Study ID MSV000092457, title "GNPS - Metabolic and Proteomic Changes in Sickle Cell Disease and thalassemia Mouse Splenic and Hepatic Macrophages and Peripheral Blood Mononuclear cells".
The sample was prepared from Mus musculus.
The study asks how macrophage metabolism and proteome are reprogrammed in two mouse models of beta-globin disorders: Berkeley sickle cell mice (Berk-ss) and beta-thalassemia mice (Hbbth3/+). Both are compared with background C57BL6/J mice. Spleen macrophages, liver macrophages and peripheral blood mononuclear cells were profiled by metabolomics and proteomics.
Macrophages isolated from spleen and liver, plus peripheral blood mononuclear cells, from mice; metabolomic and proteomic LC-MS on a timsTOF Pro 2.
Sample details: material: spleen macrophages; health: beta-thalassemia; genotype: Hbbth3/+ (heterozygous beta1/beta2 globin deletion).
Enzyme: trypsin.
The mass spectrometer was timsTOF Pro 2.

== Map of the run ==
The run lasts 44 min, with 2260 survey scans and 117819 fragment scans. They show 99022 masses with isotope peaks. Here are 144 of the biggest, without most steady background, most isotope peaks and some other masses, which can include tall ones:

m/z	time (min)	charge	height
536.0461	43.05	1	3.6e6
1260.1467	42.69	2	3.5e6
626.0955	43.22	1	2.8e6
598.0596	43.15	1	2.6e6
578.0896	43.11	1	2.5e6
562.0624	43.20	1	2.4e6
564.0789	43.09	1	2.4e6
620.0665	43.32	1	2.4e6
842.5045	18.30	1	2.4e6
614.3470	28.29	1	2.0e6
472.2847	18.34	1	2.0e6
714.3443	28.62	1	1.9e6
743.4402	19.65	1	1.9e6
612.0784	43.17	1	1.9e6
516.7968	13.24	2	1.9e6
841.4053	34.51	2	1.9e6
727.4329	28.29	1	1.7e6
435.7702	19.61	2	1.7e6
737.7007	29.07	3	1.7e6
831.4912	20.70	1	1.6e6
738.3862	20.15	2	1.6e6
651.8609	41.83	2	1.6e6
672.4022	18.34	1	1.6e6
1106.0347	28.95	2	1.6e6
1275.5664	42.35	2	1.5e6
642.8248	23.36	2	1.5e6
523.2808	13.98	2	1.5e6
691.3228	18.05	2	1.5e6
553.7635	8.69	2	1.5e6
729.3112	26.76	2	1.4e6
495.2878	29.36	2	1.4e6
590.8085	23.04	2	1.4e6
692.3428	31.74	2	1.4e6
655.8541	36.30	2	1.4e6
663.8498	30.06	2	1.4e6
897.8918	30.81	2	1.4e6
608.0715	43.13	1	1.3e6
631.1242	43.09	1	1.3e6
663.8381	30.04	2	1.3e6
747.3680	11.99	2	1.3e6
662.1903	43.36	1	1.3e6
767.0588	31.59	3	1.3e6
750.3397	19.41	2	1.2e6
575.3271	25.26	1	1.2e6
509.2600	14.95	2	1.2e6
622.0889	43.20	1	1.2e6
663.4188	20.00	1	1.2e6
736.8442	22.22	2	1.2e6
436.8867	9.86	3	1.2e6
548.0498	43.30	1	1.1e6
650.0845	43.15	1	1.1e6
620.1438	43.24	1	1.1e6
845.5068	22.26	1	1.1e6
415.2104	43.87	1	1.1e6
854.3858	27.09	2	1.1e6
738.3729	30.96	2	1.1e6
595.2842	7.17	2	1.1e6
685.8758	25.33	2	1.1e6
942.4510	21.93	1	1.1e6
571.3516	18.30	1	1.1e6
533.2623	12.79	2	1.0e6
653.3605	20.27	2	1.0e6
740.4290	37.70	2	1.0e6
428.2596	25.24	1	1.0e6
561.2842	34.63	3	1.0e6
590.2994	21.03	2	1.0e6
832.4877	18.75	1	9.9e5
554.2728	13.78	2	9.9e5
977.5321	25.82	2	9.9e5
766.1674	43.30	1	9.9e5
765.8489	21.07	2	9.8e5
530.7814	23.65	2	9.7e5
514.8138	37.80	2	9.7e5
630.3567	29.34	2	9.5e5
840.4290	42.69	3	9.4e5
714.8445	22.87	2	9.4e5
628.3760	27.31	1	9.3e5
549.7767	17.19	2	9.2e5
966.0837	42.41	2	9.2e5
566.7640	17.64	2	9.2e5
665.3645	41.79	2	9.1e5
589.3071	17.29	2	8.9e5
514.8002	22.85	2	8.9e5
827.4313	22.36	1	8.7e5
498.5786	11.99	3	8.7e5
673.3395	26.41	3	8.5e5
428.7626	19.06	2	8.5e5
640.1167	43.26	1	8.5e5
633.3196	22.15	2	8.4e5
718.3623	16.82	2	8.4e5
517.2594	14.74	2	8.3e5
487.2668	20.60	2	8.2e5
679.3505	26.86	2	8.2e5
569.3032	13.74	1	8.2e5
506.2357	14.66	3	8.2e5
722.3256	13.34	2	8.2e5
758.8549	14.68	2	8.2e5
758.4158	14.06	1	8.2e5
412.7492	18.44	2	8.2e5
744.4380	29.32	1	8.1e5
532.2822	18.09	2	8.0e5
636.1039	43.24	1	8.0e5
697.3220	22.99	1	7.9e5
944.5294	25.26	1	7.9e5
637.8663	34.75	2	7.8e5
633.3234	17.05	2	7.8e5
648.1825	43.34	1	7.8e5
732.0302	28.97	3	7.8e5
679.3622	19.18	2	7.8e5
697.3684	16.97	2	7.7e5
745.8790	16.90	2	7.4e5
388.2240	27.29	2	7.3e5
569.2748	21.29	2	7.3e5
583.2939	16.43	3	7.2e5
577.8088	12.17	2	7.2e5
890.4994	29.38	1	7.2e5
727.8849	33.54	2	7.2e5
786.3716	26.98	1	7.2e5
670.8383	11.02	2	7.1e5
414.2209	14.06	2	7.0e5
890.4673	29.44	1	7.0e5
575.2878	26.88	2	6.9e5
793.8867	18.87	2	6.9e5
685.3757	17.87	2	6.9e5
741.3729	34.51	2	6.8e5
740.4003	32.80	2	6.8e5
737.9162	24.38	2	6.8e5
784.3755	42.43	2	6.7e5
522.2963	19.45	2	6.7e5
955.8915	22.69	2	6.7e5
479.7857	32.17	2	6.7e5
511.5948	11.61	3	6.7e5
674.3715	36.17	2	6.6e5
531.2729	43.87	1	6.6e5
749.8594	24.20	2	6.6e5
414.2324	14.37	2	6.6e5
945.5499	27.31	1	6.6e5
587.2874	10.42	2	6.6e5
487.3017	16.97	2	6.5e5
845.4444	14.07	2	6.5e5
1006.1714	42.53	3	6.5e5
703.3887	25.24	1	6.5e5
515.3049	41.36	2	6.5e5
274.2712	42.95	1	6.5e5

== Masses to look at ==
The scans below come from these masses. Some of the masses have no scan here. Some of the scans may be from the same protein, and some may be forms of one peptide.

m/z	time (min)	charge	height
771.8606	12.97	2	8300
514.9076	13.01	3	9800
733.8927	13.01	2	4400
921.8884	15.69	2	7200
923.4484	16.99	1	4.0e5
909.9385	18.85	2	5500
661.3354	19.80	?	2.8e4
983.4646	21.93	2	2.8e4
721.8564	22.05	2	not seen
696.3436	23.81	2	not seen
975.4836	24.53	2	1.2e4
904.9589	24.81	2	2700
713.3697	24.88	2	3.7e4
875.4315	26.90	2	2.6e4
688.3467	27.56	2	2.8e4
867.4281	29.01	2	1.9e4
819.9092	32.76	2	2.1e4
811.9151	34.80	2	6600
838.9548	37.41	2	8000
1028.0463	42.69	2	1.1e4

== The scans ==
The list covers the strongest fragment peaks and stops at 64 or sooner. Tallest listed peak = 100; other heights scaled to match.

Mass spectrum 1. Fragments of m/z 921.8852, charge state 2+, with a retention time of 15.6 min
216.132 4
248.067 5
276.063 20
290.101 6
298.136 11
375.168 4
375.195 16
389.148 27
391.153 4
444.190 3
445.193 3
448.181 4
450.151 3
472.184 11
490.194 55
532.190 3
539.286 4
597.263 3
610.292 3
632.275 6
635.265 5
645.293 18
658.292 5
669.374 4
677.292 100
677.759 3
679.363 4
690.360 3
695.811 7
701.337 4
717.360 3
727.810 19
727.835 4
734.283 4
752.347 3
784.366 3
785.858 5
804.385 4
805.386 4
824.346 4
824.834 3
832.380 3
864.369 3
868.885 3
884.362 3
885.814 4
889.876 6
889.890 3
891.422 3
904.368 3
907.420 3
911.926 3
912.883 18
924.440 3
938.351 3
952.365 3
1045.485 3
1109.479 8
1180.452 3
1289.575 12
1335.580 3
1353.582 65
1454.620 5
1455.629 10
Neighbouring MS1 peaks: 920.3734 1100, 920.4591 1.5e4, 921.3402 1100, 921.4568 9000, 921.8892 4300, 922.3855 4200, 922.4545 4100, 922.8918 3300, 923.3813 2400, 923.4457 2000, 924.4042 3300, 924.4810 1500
Fragment assignments:
375.195 → y3
717.360 → y6
804.385 → y7
1109.479 → y10
1353.582 → y12
677.292 → y12^2
1454.620 → y13
727.810 → y13^2
784.366 → y14^2
864.369 → y15^2
276.063 → b2
389.148 → b3
490.194 → b4
734.283 → b6
938.351 → b8
1045.485 → y10-CH4SO
1289.575 → y12-CH4SO
1335.580 → y12-H2O
645.293 → y12-CH4SO^2
695.811 → y13-CH4SO^2
472.184 → b4-H2O
248.067 → a2
889.890 → prec-CH4SO^2
912.883 → prec-H2O^2
375.168 → C(cam)LT internal
Rank 1: DC(cam)LTPM(ox)GM(ox)TSENVAER
Match probability: 0.99

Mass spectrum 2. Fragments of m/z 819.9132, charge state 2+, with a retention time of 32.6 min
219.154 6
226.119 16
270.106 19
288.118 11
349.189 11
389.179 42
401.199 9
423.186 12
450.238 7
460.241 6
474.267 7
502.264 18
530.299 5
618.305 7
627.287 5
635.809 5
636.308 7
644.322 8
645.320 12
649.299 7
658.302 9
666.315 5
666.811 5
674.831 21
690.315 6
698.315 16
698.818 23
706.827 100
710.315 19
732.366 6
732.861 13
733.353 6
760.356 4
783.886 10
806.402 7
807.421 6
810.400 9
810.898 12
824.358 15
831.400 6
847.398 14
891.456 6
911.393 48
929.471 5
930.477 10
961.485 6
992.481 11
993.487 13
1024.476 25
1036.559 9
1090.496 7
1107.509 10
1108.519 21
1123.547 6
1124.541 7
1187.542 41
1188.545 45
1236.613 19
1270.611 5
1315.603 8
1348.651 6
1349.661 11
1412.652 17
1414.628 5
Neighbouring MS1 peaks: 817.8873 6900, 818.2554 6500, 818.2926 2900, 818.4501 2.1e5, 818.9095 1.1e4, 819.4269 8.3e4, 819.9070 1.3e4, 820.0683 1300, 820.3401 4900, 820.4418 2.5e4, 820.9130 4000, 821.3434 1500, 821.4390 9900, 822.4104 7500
Fragment assignments:
423.186 → y3
710.315 → y5
824.358 → y6
911.393 → y7
1024.476 → y8
1187.542 → y9
1315.603 → y10
658.302 → y10^2
1412.652 → y11
706.827 → y11^2
460.241 → y4-CH4SO
760.356 → y6-CH4SO
847.398 → y7-CH4SO
1123.547 → y9-CH4SO
649.299 → y10-H2O^2
1348.651 → y11-CH4SO
674.831 → y11-CH4SO^2
698.315 → y11-NH3^2
810.898 → prec-H2O^2
389.179 → PQY internal
502.264 → LPQY internal
698.818 → y11-NH3^2 13C
1124.541 → y9-CH4SO 13C
1188.545 → y9 13C
Rank 1: ILPQYLSNWTM(ox)EK
Match probability: 0.99
Apparently also in the isolation window: ATDLKDWVQETMAK, 2+, precursor 818.41. Ions: b3 288.118, y3 349.189, b4 401.199, y4 450.238, b6 644.322, y7 806.402, b8 929.471, y8 992.481, y9 1107.509

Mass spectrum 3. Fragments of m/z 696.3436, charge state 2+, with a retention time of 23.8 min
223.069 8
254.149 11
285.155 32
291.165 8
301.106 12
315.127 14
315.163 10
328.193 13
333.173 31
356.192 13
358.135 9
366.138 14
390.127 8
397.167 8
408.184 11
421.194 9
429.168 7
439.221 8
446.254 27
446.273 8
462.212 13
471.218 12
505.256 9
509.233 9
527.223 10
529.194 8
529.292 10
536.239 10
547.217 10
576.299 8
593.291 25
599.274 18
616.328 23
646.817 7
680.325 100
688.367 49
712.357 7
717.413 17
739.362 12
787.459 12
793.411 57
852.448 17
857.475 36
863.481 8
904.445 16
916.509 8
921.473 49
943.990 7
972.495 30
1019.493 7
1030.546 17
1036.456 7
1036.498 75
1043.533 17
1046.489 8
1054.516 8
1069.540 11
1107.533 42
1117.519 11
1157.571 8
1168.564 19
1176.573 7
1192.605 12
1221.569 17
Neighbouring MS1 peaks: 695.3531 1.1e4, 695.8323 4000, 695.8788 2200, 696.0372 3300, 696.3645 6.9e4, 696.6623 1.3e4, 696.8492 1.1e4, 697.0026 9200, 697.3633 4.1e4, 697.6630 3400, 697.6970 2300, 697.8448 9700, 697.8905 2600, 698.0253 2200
Fragment assignments:
333.173 → y3
446.254 → y4
593.291 → y5
680.325 → y6
793.411 → y7
921.473 → y8
1036.498 → y9
1107.533 → y10
1221.569 → y11
285.155 → b3
356.192 → b4
471.218 → b5
599.274 → b6
712.357 → b7
315.163 → y3-H2O
529.292 → y5-CH4SO
616.328 → y6-CH4SO
904.445 → y8-NH3
972.495 → y9-CH4SO
1043.533 → y10-CH4SO
1157.571 → y11-CH4SO
315.127 → ADQ internal
429.168 → NADQ internal
Rank 1: GLNADQLSM(ox)LGEK
Match probability: 0.99

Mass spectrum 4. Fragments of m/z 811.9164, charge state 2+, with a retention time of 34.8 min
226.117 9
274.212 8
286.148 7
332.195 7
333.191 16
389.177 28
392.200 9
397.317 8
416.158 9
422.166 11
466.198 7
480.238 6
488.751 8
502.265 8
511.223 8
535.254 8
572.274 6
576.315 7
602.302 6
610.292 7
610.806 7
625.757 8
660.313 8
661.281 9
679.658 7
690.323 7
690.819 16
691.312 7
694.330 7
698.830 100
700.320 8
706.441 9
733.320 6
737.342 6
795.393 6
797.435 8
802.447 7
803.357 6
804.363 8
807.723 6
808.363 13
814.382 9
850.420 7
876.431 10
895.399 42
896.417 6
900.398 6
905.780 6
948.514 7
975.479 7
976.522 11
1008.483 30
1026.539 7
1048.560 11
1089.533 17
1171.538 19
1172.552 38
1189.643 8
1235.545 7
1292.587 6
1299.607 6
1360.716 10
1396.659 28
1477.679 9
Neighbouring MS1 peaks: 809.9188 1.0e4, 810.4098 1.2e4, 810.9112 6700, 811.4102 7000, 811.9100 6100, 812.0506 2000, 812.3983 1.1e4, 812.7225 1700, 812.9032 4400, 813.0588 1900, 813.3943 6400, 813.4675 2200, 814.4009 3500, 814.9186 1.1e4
Relative to scan 2, this peptide measures about 15.99 Da lighter. Shifted by that mass: scan 2's y5 to 694.330, y6 to 808.363, y7 to 895.399, y8 to 1008.483, y9 to 1171.538.
Fragment assignments:
694.330 → y5
808.363 → y6
895.399 → y7
1008.483 → y8
1171.538 → y9
1299.607 → y10
1396.659 → y11
698.830 → y11^2
690.323 → y11-NH3^2
502.265 → LPQY internal
Rank 1: ILPQYLSNWTMEK
Match probability: 0.99

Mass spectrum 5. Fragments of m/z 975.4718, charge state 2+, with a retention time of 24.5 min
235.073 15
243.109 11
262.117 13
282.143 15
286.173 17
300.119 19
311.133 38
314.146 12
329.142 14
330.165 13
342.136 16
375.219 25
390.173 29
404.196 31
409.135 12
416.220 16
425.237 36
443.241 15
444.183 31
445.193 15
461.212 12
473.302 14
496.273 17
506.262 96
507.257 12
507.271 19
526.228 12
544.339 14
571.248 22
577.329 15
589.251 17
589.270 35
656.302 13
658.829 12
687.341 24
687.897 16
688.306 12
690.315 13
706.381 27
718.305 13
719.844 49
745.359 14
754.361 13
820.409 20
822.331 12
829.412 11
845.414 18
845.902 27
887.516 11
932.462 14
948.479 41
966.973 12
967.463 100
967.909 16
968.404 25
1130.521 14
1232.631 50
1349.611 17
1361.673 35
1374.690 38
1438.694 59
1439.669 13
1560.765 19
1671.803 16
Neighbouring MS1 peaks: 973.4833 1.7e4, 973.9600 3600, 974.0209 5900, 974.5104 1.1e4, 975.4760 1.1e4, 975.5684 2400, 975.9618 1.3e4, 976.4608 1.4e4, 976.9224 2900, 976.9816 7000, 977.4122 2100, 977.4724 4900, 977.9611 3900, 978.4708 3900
Fragment assignments:
375.219 → y3
506.262 → y4
706.381 → y6
820.409 → y7
948.479 → y8
1232.631 → y11
1361.673 → y12
745.359 → y13^2
1560.765 → y14
262.117 → b2
390.173 → b3
461.212 → b4
589.270 → b5
718.305 → b6
1130.521 → b10
444.183 → b4-NH3
571.248 → b5-H2O
1671.803 → b15-NH3
690.315 → a6
966.973 → prec-NH3^2
311.133 → AQE-H2O internal
314.146 → NQA internal
329.142 → AQE internal
Rank 1: FNQAQEGNIQNTVMLDK
Match probability: 0.99

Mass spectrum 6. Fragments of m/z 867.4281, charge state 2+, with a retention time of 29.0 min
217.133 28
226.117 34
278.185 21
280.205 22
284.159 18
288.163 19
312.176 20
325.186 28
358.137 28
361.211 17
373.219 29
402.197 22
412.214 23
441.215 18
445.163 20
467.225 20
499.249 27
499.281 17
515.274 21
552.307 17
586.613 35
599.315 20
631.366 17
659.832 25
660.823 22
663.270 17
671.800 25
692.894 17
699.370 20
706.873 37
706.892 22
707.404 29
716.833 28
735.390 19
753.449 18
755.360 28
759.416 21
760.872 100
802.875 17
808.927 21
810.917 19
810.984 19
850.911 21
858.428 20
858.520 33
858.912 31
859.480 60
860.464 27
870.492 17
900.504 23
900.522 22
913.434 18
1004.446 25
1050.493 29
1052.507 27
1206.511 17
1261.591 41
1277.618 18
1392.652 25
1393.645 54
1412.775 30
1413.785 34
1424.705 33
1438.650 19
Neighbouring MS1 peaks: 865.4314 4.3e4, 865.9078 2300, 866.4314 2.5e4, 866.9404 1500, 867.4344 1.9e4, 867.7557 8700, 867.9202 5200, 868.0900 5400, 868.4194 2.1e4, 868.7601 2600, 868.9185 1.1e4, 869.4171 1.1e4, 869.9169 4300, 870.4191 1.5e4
Fragment assignments:
759.416 → y6
1050.493 → y8
1277.618 → y10
1392.652 → y11
760.872 → y12^2
499.281 → y4-H2O
325.186 → b3-NH3
858.428 → prec-H2O^2
858.912 → prec-NH3^2
Rank 1: NVKDQVMC(cam)IEQEIK
Match probability: 0.90

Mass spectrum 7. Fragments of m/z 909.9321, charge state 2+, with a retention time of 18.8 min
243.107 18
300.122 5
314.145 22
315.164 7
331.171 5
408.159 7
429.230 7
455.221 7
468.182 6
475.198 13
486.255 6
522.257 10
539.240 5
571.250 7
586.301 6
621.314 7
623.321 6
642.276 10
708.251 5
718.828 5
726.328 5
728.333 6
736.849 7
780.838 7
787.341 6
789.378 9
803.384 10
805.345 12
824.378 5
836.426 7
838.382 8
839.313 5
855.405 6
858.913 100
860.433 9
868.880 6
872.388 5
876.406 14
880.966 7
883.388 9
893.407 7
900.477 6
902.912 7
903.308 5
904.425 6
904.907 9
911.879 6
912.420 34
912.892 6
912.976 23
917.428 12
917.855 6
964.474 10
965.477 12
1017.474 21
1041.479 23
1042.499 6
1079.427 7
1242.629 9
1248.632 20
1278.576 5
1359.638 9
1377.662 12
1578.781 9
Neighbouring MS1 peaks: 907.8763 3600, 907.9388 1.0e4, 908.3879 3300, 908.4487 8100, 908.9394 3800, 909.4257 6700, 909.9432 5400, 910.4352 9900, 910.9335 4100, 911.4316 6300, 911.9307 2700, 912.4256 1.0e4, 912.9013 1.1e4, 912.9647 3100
Fragment assignments:
522.257 → y4
836.426 → y7
964.474 → y8
1248.632 → y11
1377.662 → y12
243.107 → b2
314.145 → b3
571.250 → b5
855.405 → b8
900.477 → y8-CH4SO
1359.638 → y12-H2O
838.382 → b8-NH3
965.477 → y8 13C
Rank 1: NQAQEGNIQNTVM(ox)LDK
Match probability: 0.85
Other possibilities: none of these (confidence 0.15)

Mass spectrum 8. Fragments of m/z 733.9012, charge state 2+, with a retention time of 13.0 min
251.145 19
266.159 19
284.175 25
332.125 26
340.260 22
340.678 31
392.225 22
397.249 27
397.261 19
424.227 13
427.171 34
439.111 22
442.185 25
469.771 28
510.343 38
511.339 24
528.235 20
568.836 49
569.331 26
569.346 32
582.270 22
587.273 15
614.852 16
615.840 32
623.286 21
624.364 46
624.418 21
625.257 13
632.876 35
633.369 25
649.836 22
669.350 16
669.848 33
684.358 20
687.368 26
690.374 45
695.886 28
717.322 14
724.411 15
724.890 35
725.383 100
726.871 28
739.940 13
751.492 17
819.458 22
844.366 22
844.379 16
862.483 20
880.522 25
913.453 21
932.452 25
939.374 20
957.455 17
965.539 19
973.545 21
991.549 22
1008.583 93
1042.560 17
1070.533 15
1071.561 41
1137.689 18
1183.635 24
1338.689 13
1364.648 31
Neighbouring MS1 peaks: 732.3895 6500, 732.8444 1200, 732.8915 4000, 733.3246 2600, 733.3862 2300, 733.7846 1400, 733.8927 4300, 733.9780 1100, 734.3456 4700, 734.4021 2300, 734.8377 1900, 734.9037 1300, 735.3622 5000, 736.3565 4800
Fragment assignments:
284.175 → y2
397.261 → y3
510.343 → y4
751.492 → y6
880.522 → y7
1008.583 → y8
568.836 → y9^2
632.876 → y10^2
690.374 → y11^2
587.273 → b5
844.379 → b7
957.455 → b8
1070.533 → b9
1183.635 → b10
266.159 → y2-H2O
991.549 → y8-NH3
624.364 → y10-NH3^2
442.185 → b4-NH3
724.890 → prec-H2O^2
725.383 → prec-NH3^2
340.260 → LLL internal
Rank 1: SDQKQEQLLLHK
Match probability: 0.99

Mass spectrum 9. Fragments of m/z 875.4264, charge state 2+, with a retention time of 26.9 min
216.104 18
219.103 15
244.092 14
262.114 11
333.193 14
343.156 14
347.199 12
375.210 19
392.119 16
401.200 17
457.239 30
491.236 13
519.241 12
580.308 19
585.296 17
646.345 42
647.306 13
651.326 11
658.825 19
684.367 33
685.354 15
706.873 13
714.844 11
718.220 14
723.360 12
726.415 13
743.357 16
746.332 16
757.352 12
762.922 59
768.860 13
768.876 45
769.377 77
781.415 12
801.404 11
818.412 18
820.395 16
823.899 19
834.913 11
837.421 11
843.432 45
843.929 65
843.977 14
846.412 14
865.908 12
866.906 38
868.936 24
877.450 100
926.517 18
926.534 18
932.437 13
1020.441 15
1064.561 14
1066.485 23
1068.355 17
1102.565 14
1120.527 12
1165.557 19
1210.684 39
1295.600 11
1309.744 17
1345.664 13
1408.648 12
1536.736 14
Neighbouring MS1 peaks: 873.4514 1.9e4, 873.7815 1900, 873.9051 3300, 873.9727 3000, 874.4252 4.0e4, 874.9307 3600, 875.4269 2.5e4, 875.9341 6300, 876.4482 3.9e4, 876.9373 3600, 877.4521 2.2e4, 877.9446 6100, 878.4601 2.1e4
Against scan 6, the neutral mass is about 16.00 Da heavier. Moved by the same mass, divided by the ion's charge: scan 6's y8 to 1066.485, y11 to 1408.648, y12^2 to 768.876.
Fragment assignments:
646.345 → y5
1066.485 → y8
1165.557 → y9
647.306 → y10^2
1408.648 → y11
1536.736 → y12
768.876 → y12^2
818.412 → y13^2
457.239 → b4
585.296 → b5
684.367 → b6
843.432 → prec-CH4SO^2
866.906 → prec-NH3^2
769.377 → y12^2 13C
843.929 → prec-CH4SO^2 13C
Rank 1: NVKDQVM(ox)C(cam)IEQEIK
Match probability: 0.99

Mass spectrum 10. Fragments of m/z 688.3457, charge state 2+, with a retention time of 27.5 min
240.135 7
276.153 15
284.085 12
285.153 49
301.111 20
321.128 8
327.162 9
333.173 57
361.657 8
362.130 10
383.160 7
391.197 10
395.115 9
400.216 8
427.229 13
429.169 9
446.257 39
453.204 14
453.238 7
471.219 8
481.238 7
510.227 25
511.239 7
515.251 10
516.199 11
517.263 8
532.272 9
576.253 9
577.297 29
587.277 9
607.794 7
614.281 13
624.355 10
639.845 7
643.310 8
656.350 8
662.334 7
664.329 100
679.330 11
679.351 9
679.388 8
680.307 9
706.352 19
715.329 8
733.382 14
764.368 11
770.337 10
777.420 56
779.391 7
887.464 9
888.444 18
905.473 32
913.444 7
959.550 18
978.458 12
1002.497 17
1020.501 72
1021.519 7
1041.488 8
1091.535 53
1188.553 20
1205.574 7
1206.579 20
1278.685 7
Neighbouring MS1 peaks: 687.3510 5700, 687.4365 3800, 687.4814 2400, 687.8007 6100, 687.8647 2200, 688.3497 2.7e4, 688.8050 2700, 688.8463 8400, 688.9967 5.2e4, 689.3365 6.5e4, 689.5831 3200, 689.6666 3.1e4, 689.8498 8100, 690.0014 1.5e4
Compared with scan 3, the neutral mass is about 16.00 Da lighter. Recurring here: that scan's b3, b5, y3 and y4. Shifted by that mass: that scan's y5 to 577.297, y6 to 664.329, y7 to 777.420, y8 to 905.473, y9 to 1020.501.
Fragment assignments:
276.153 → y2
333.173 → y3
446.257 → y4
577.297 → y5
664.329 → y6
777.420 → y7
905.473 → y8
453.238 → y8^2
1020.501 → y9
1091.535 → y10
1205.574 → y11
285.153 → b3
471.219 → b5
887.464 → y8-H2O
888.444 → y8-NH3
1002.497 → y9-H2O
1188.553 → y11-NH3
453.204 → b5-H2O
679.330 → prec-H2O^2
301.111 → NAD internal
429.169 → NADQ internal
Rank 1: GLNADQLSMLGEK
Match probability: 0.99

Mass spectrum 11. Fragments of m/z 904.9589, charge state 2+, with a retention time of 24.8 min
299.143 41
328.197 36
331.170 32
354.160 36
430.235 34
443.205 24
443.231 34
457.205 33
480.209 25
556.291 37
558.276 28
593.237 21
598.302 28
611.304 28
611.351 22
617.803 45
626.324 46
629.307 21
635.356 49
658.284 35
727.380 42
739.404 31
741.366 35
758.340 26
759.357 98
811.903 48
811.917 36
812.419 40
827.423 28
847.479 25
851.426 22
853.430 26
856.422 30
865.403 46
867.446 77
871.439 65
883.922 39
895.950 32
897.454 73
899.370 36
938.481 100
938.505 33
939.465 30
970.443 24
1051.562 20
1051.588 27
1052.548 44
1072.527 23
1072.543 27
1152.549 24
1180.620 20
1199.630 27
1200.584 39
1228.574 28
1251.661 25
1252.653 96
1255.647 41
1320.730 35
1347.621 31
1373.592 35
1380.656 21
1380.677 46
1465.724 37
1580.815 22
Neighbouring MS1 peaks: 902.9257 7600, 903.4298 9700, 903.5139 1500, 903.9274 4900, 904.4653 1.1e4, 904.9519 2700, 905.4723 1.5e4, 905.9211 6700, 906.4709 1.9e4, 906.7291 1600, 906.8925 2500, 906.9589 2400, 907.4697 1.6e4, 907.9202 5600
Fragment assignments:
867.446 → y7
938.481 → y8
1051.562 → y9
1180.620 → y10
1251.661 → y11
626.324 → y11^2
1380.677 → y12
811.917 → y14^2
558.276 → b5
629.307 → b6
871.439 → b8
328.197 → y3-NH3
617.803 → y11-NH3^2
611.304 → b6-H2O
853.430 → b8-H2O
895.950 → prec-H2O^2
457.205 → AEQQ internal
812.419 → y14^2 13C
Rank 1: VSELEAELAEQQHLGR
Match probability: 0.90

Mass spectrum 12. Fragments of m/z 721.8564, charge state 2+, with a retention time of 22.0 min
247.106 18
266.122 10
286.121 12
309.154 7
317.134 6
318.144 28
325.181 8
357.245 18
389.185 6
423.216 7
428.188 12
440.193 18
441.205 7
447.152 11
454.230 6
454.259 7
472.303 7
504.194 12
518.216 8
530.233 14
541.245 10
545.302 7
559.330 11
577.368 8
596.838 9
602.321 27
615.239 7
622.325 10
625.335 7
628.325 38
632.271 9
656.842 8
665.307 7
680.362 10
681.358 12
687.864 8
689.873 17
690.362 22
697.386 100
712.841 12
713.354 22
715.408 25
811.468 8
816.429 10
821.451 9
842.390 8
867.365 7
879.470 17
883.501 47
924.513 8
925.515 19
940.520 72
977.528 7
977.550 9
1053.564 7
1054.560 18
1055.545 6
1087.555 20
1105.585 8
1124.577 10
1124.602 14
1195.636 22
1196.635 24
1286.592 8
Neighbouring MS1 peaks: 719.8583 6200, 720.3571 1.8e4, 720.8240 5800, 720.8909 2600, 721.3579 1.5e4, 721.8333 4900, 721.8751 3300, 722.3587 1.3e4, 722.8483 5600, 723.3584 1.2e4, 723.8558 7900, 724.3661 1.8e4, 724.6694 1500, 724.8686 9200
Fragment assignments:
357.245 → y3
697.386 → y6
924.513 → y8
1053.564 → y9
1124.602 → y10
1195.636 → y11
318.144 → b3
389.185 → b4
632.271 → b6
454.259 → y4-NH3
680.362 → y6-NH3
454.230 → b5-CH4SO
615.239 → b6-NH3
681.358 → b7-CH4SO
925.515 → y8 13C
1054.560 → y9 13C
1196.635 → y11 13C
Rank 1: VM(ox)AAENIPENPLK at M+1
Match probability: 0.90

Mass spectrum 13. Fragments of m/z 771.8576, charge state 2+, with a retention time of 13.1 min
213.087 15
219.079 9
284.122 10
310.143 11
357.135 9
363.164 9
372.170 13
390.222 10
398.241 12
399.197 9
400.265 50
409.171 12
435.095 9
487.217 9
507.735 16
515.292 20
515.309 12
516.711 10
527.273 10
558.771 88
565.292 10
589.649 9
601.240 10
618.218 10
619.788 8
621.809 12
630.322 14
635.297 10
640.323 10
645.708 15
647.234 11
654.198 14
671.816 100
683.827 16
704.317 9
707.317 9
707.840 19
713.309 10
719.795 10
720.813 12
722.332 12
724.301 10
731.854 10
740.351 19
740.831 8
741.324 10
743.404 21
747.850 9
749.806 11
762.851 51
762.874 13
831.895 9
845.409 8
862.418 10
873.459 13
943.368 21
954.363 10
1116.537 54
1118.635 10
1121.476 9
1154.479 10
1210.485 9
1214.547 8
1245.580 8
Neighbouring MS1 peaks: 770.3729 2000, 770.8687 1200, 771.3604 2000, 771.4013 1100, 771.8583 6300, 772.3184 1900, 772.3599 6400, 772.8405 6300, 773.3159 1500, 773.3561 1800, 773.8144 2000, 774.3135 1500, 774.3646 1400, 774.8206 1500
Fragment assignments:
400.265 → y3
515.292 → y4
630.322 → y5
743.404 → y6
1116.537 → y9
558.771 → y9^2
1245.580 → y10
671.816 → y11^2
409.171 → b4-H2O
762.851 → prec-H2O^2
213.087 → DP internal
Rank 1: EAPEPM(ox)ELDDPKR
Match probability: 0.99

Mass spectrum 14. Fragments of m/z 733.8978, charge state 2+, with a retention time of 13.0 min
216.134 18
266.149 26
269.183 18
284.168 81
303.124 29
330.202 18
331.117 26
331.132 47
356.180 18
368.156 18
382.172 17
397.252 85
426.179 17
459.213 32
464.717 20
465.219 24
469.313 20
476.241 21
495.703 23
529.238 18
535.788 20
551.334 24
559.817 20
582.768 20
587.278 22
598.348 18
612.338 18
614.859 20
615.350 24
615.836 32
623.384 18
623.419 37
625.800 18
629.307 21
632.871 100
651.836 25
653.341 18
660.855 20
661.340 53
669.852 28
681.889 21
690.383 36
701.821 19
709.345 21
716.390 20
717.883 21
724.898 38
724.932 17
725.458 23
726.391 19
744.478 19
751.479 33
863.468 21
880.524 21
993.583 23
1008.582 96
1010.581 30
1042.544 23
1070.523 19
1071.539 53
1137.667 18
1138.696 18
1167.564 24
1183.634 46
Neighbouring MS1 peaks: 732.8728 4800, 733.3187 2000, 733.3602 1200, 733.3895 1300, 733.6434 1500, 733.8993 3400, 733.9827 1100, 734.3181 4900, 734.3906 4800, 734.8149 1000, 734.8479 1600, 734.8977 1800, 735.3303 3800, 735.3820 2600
Same precursor as scan 8 and at about the same time. Shared peaks include that scan's b10, y2, y3, y6, y7, y8, y10^2 and y11^2.
Fragment assignments:
284.168 → y2
397.252 → y3
623.419 → y5
751.479 → y6
880.524 → y7
1008.582 → y8
632.871 → y10^2
690.383 → y11^2
459.213 → b4
587.278 → b5
1183.634 → b10
660.855 → b11^2
651.836 → b11-H2O^2
303.124 → a3
724.898 → prec-H2O^2
Rank 1: SDQKQEQLLLHK
Match probability: 0.99

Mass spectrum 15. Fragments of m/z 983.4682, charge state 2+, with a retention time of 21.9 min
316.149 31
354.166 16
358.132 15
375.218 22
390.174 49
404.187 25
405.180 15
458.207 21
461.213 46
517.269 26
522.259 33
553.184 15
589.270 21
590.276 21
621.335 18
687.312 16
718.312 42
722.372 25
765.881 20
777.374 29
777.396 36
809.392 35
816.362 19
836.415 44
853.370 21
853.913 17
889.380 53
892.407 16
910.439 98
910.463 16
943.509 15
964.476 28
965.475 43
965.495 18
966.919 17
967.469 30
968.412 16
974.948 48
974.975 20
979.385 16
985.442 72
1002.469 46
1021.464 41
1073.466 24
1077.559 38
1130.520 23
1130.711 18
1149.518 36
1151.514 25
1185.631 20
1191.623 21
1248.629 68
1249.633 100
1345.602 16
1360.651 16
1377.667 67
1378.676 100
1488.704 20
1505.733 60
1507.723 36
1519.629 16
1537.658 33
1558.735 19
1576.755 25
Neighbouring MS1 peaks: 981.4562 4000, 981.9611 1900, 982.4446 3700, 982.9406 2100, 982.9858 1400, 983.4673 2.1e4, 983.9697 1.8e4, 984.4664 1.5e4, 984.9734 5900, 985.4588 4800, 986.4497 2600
Relative to scan 5, this peptide measures about 15.99 Da heavier. Shared peaks include that scan's b3, b4, b5, b6, b10 and y3. Shifted by that mass: scan 5's y4 to 522.259, y6 to 722.372, y7 to 836.415, y8 to 964.476, y11 to 1248.629.
Fragment assignments:
375.218 → y3
522.259 → y4
621.335 → y5
722.372 → y6
836.415 → y7
964.476 → y8
1077.559 → y9
1191.623 → y10
1248.629 → y11
1377.667 → y12
1505.733 → y13
1576.755 → y14
390.174 → b3
461.213 → b4
589.270 → b5
718.312 → b6
889.380 → b8
1002.469 → b9
1130.520 → b10
1345.602 → b12
1360.651 → y12-NH3
1488.704 → y13-NH3
1558.735 → y14-H2O
985.442 → b9-NH3
974.948 → prec-NH3^2
1249.633 → y11 13C
1378.676 → y12 13C
Rank 1: FNQAQEGNIQNTVM(ox)LDK
Match probability: 0.99

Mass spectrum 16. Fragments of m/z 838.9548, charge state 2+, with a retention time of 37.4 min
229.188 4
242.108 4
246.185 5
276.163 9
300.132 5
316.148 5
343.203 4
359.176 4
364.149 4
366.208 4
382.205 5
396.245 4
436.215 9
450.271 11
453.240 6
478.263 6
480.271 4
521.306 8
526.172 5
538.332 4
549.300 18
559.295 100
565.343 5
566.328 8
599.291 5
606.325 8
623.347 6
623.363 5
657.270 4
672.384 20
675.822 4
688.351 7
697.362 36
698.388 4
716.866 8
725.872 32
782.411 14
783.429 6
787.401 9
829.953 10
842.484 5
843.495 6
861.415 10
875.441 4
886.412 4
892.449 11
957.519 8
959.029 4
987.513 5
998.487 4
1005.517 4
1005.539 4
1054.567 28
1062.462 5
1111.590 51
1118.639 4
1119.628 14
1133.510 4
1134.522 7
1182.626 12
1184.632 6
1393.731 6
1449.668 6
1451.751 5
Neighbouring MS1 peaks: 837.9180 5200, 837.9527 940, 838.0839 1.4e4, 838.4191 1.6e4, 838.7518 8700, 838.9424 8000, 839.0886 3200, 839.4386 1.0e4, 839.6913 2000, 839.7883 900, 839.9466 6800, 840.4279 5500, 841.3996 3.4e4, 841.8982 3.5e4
Fragment assignments:
276.163 → y2
559.295 → y4
672.384 → y5
842.484 → y7
957.519 → y8
1054.567 → y9
1111.590 → y10
1182.626 → y11
1393.731 → y13
697.362 → y13^2
725.872 → y14^2
782.411 → y15^2
566.328 → b6
623.347 → b7
892.449 → b10
1005.539 → b11
688.351 → y13-H2O^2
716.866 → y14-H2O^2
478.263 → b5-NH3
549.300 → b6-NH3
606.325 → b7-NH3
987.513 → b11-H2O
538.332 → a6
829.953 → prec-H2O^2
382.205 → LGPN internal
843.495 → y7 13C
Rank 1: LLGPNAGPDGLIPWTR
Match probability: 0.99

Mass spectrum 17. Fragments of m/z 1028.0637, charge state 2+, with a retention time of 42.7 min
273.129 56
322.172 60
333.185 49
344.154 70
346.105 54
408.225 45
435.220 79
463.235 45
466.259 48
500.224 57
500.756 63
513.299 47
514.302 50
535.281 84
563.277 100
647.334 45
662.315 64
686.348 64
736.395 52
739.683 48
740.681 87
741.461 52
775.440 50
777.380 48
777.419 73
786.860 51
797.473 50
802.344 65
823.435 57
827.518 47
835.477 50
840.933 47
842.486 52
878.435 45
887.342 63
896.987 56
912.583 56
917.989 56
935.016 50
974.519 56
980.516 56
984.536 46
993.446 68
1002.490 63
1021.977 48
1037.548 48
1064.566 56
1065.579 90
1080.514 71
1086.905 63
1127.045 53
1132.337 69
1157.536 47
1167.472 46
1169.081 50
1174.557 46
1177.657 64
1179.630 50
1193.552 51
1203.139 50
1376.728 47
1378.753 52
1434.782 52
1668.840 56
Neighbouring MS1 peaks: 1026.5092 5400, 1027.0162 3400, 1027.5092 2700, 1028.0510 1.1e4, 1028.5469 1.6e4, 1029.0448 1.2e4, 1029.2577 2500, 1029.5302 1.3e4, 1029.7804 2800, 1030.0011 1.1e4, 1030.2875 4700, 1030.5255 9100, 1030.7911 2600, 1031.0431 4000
Fragment assignments:
736.395 → y6
823.435 → y7
1064.566 → y9
1177.657 → y10
974.519 → b8-NH3
Rank 1: TFLLFQQLIQSSFVVER
Match probability: 0.90

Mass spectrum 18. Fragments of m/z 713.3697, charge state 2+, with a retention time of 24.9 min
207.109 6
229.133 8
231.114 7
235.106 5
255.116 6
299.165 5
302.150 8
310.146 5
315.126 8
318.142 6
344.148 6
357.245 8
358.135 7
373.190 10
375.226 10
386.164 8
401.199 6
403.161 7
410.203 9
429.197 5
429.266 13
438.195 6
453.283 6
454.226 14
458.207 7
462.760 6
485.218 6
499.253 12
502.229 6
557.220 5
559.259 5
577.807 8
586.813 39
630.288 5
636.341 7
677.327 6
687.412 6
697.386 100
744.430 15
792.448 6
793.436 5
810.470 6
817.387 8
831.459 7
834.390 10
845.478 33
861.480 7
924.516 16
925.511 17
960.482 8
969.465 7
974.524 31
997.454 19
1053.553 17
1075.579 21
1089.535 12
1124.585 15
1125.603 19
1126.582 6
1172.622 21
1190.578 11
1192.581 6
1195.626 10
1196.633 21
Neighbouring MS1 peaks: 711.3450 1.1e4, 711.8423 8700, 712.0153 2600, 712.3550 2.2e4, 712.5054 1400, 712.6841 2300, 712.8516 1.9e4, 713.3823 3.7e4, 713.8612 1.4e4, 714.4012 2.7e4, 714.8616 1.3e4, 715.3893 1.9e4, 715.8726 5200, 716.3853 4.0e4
Fragment assignments:
357.245 → y3
697.386 → y6
810.470 → y7
924.516 → y8
462.760 → y8^2
1053.553 → y9
1124.585 → y10
1195.626 → y11
231.114 → b2
302.150 → b3
373.190 → b4
502.229 → b5
453.283 → y4-H2O
792.448 → y7-H2O
793.436 → y7-NH3
315.126 → AEN internal
386.164 → AAEN internal
403.161 → MAAE internal
438.195 → PENP internal
454.226 → ENIP internal
Rank 1: VMAAENIPENPLK
Match probability: 0.99

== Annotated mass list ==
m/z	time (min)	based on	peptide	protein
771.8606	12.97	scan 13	EAPEPM(ox)ELDDPKR	Stat1
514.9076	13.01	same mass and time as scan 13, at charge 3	EAPEPM(ox)ELDDPKR	Stat1
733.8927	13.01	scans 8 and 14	SDQKQEQLLLHK	Stat1
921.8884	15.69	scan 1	DC(cam)LTPM(ox)GM(ox)TSENVAER	Acaa1a
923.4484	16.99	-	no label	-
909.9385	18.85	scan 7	NQAQEGNIQNTVM(ox)LDK	Stat1
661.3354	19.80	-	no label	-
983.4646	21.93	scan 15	FNQAQEGNIQNTVM(ox)LDK	Stat1
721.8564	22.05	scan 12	VM(ox)AAENIPENPLK at M+1	Stat1
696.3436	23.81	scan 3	GLNADQLSM(ox)LGEK	Stat1
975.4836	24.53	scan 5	FNQAQEGNIQNTVMLDK	Stat1
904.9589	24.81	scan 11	VSELEAELAEQQHLGR	Hip1
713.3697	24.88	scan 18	VMAAENIPENPLK	Stat1
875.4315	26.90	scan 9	NVKDQVM(ox)C(cam)IEQEIK	Stat1
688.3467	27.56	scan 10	GLNADQLSMLGEK	Stat1
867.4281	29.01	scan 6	NVKDQVMC(cam)IEQEIK	Stat1
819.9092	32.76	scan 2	ILPQYLSNWTM(ox)EK	Aifm1
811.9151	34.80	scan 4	ILPQYLSNWTMEK	Aifm1
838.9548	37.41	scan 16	LLGPNAGPDGLIPWTR	Stat1
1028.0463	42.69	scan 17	TFLLFQQLIQSSFVVER	Stat1

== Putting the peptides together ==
- Scans 3, 5, 6, 7, 8, 9, 10, 12, 13, 14, 15, 16, 17 and 18: 9 peptides of Signal transducer and activator of transcription 1 (Stat1, P42225). These scans cover residues 122-138, 148-161, 190-201, 305-321, 513-541, 653-665 and 686-698 of its 749 residues.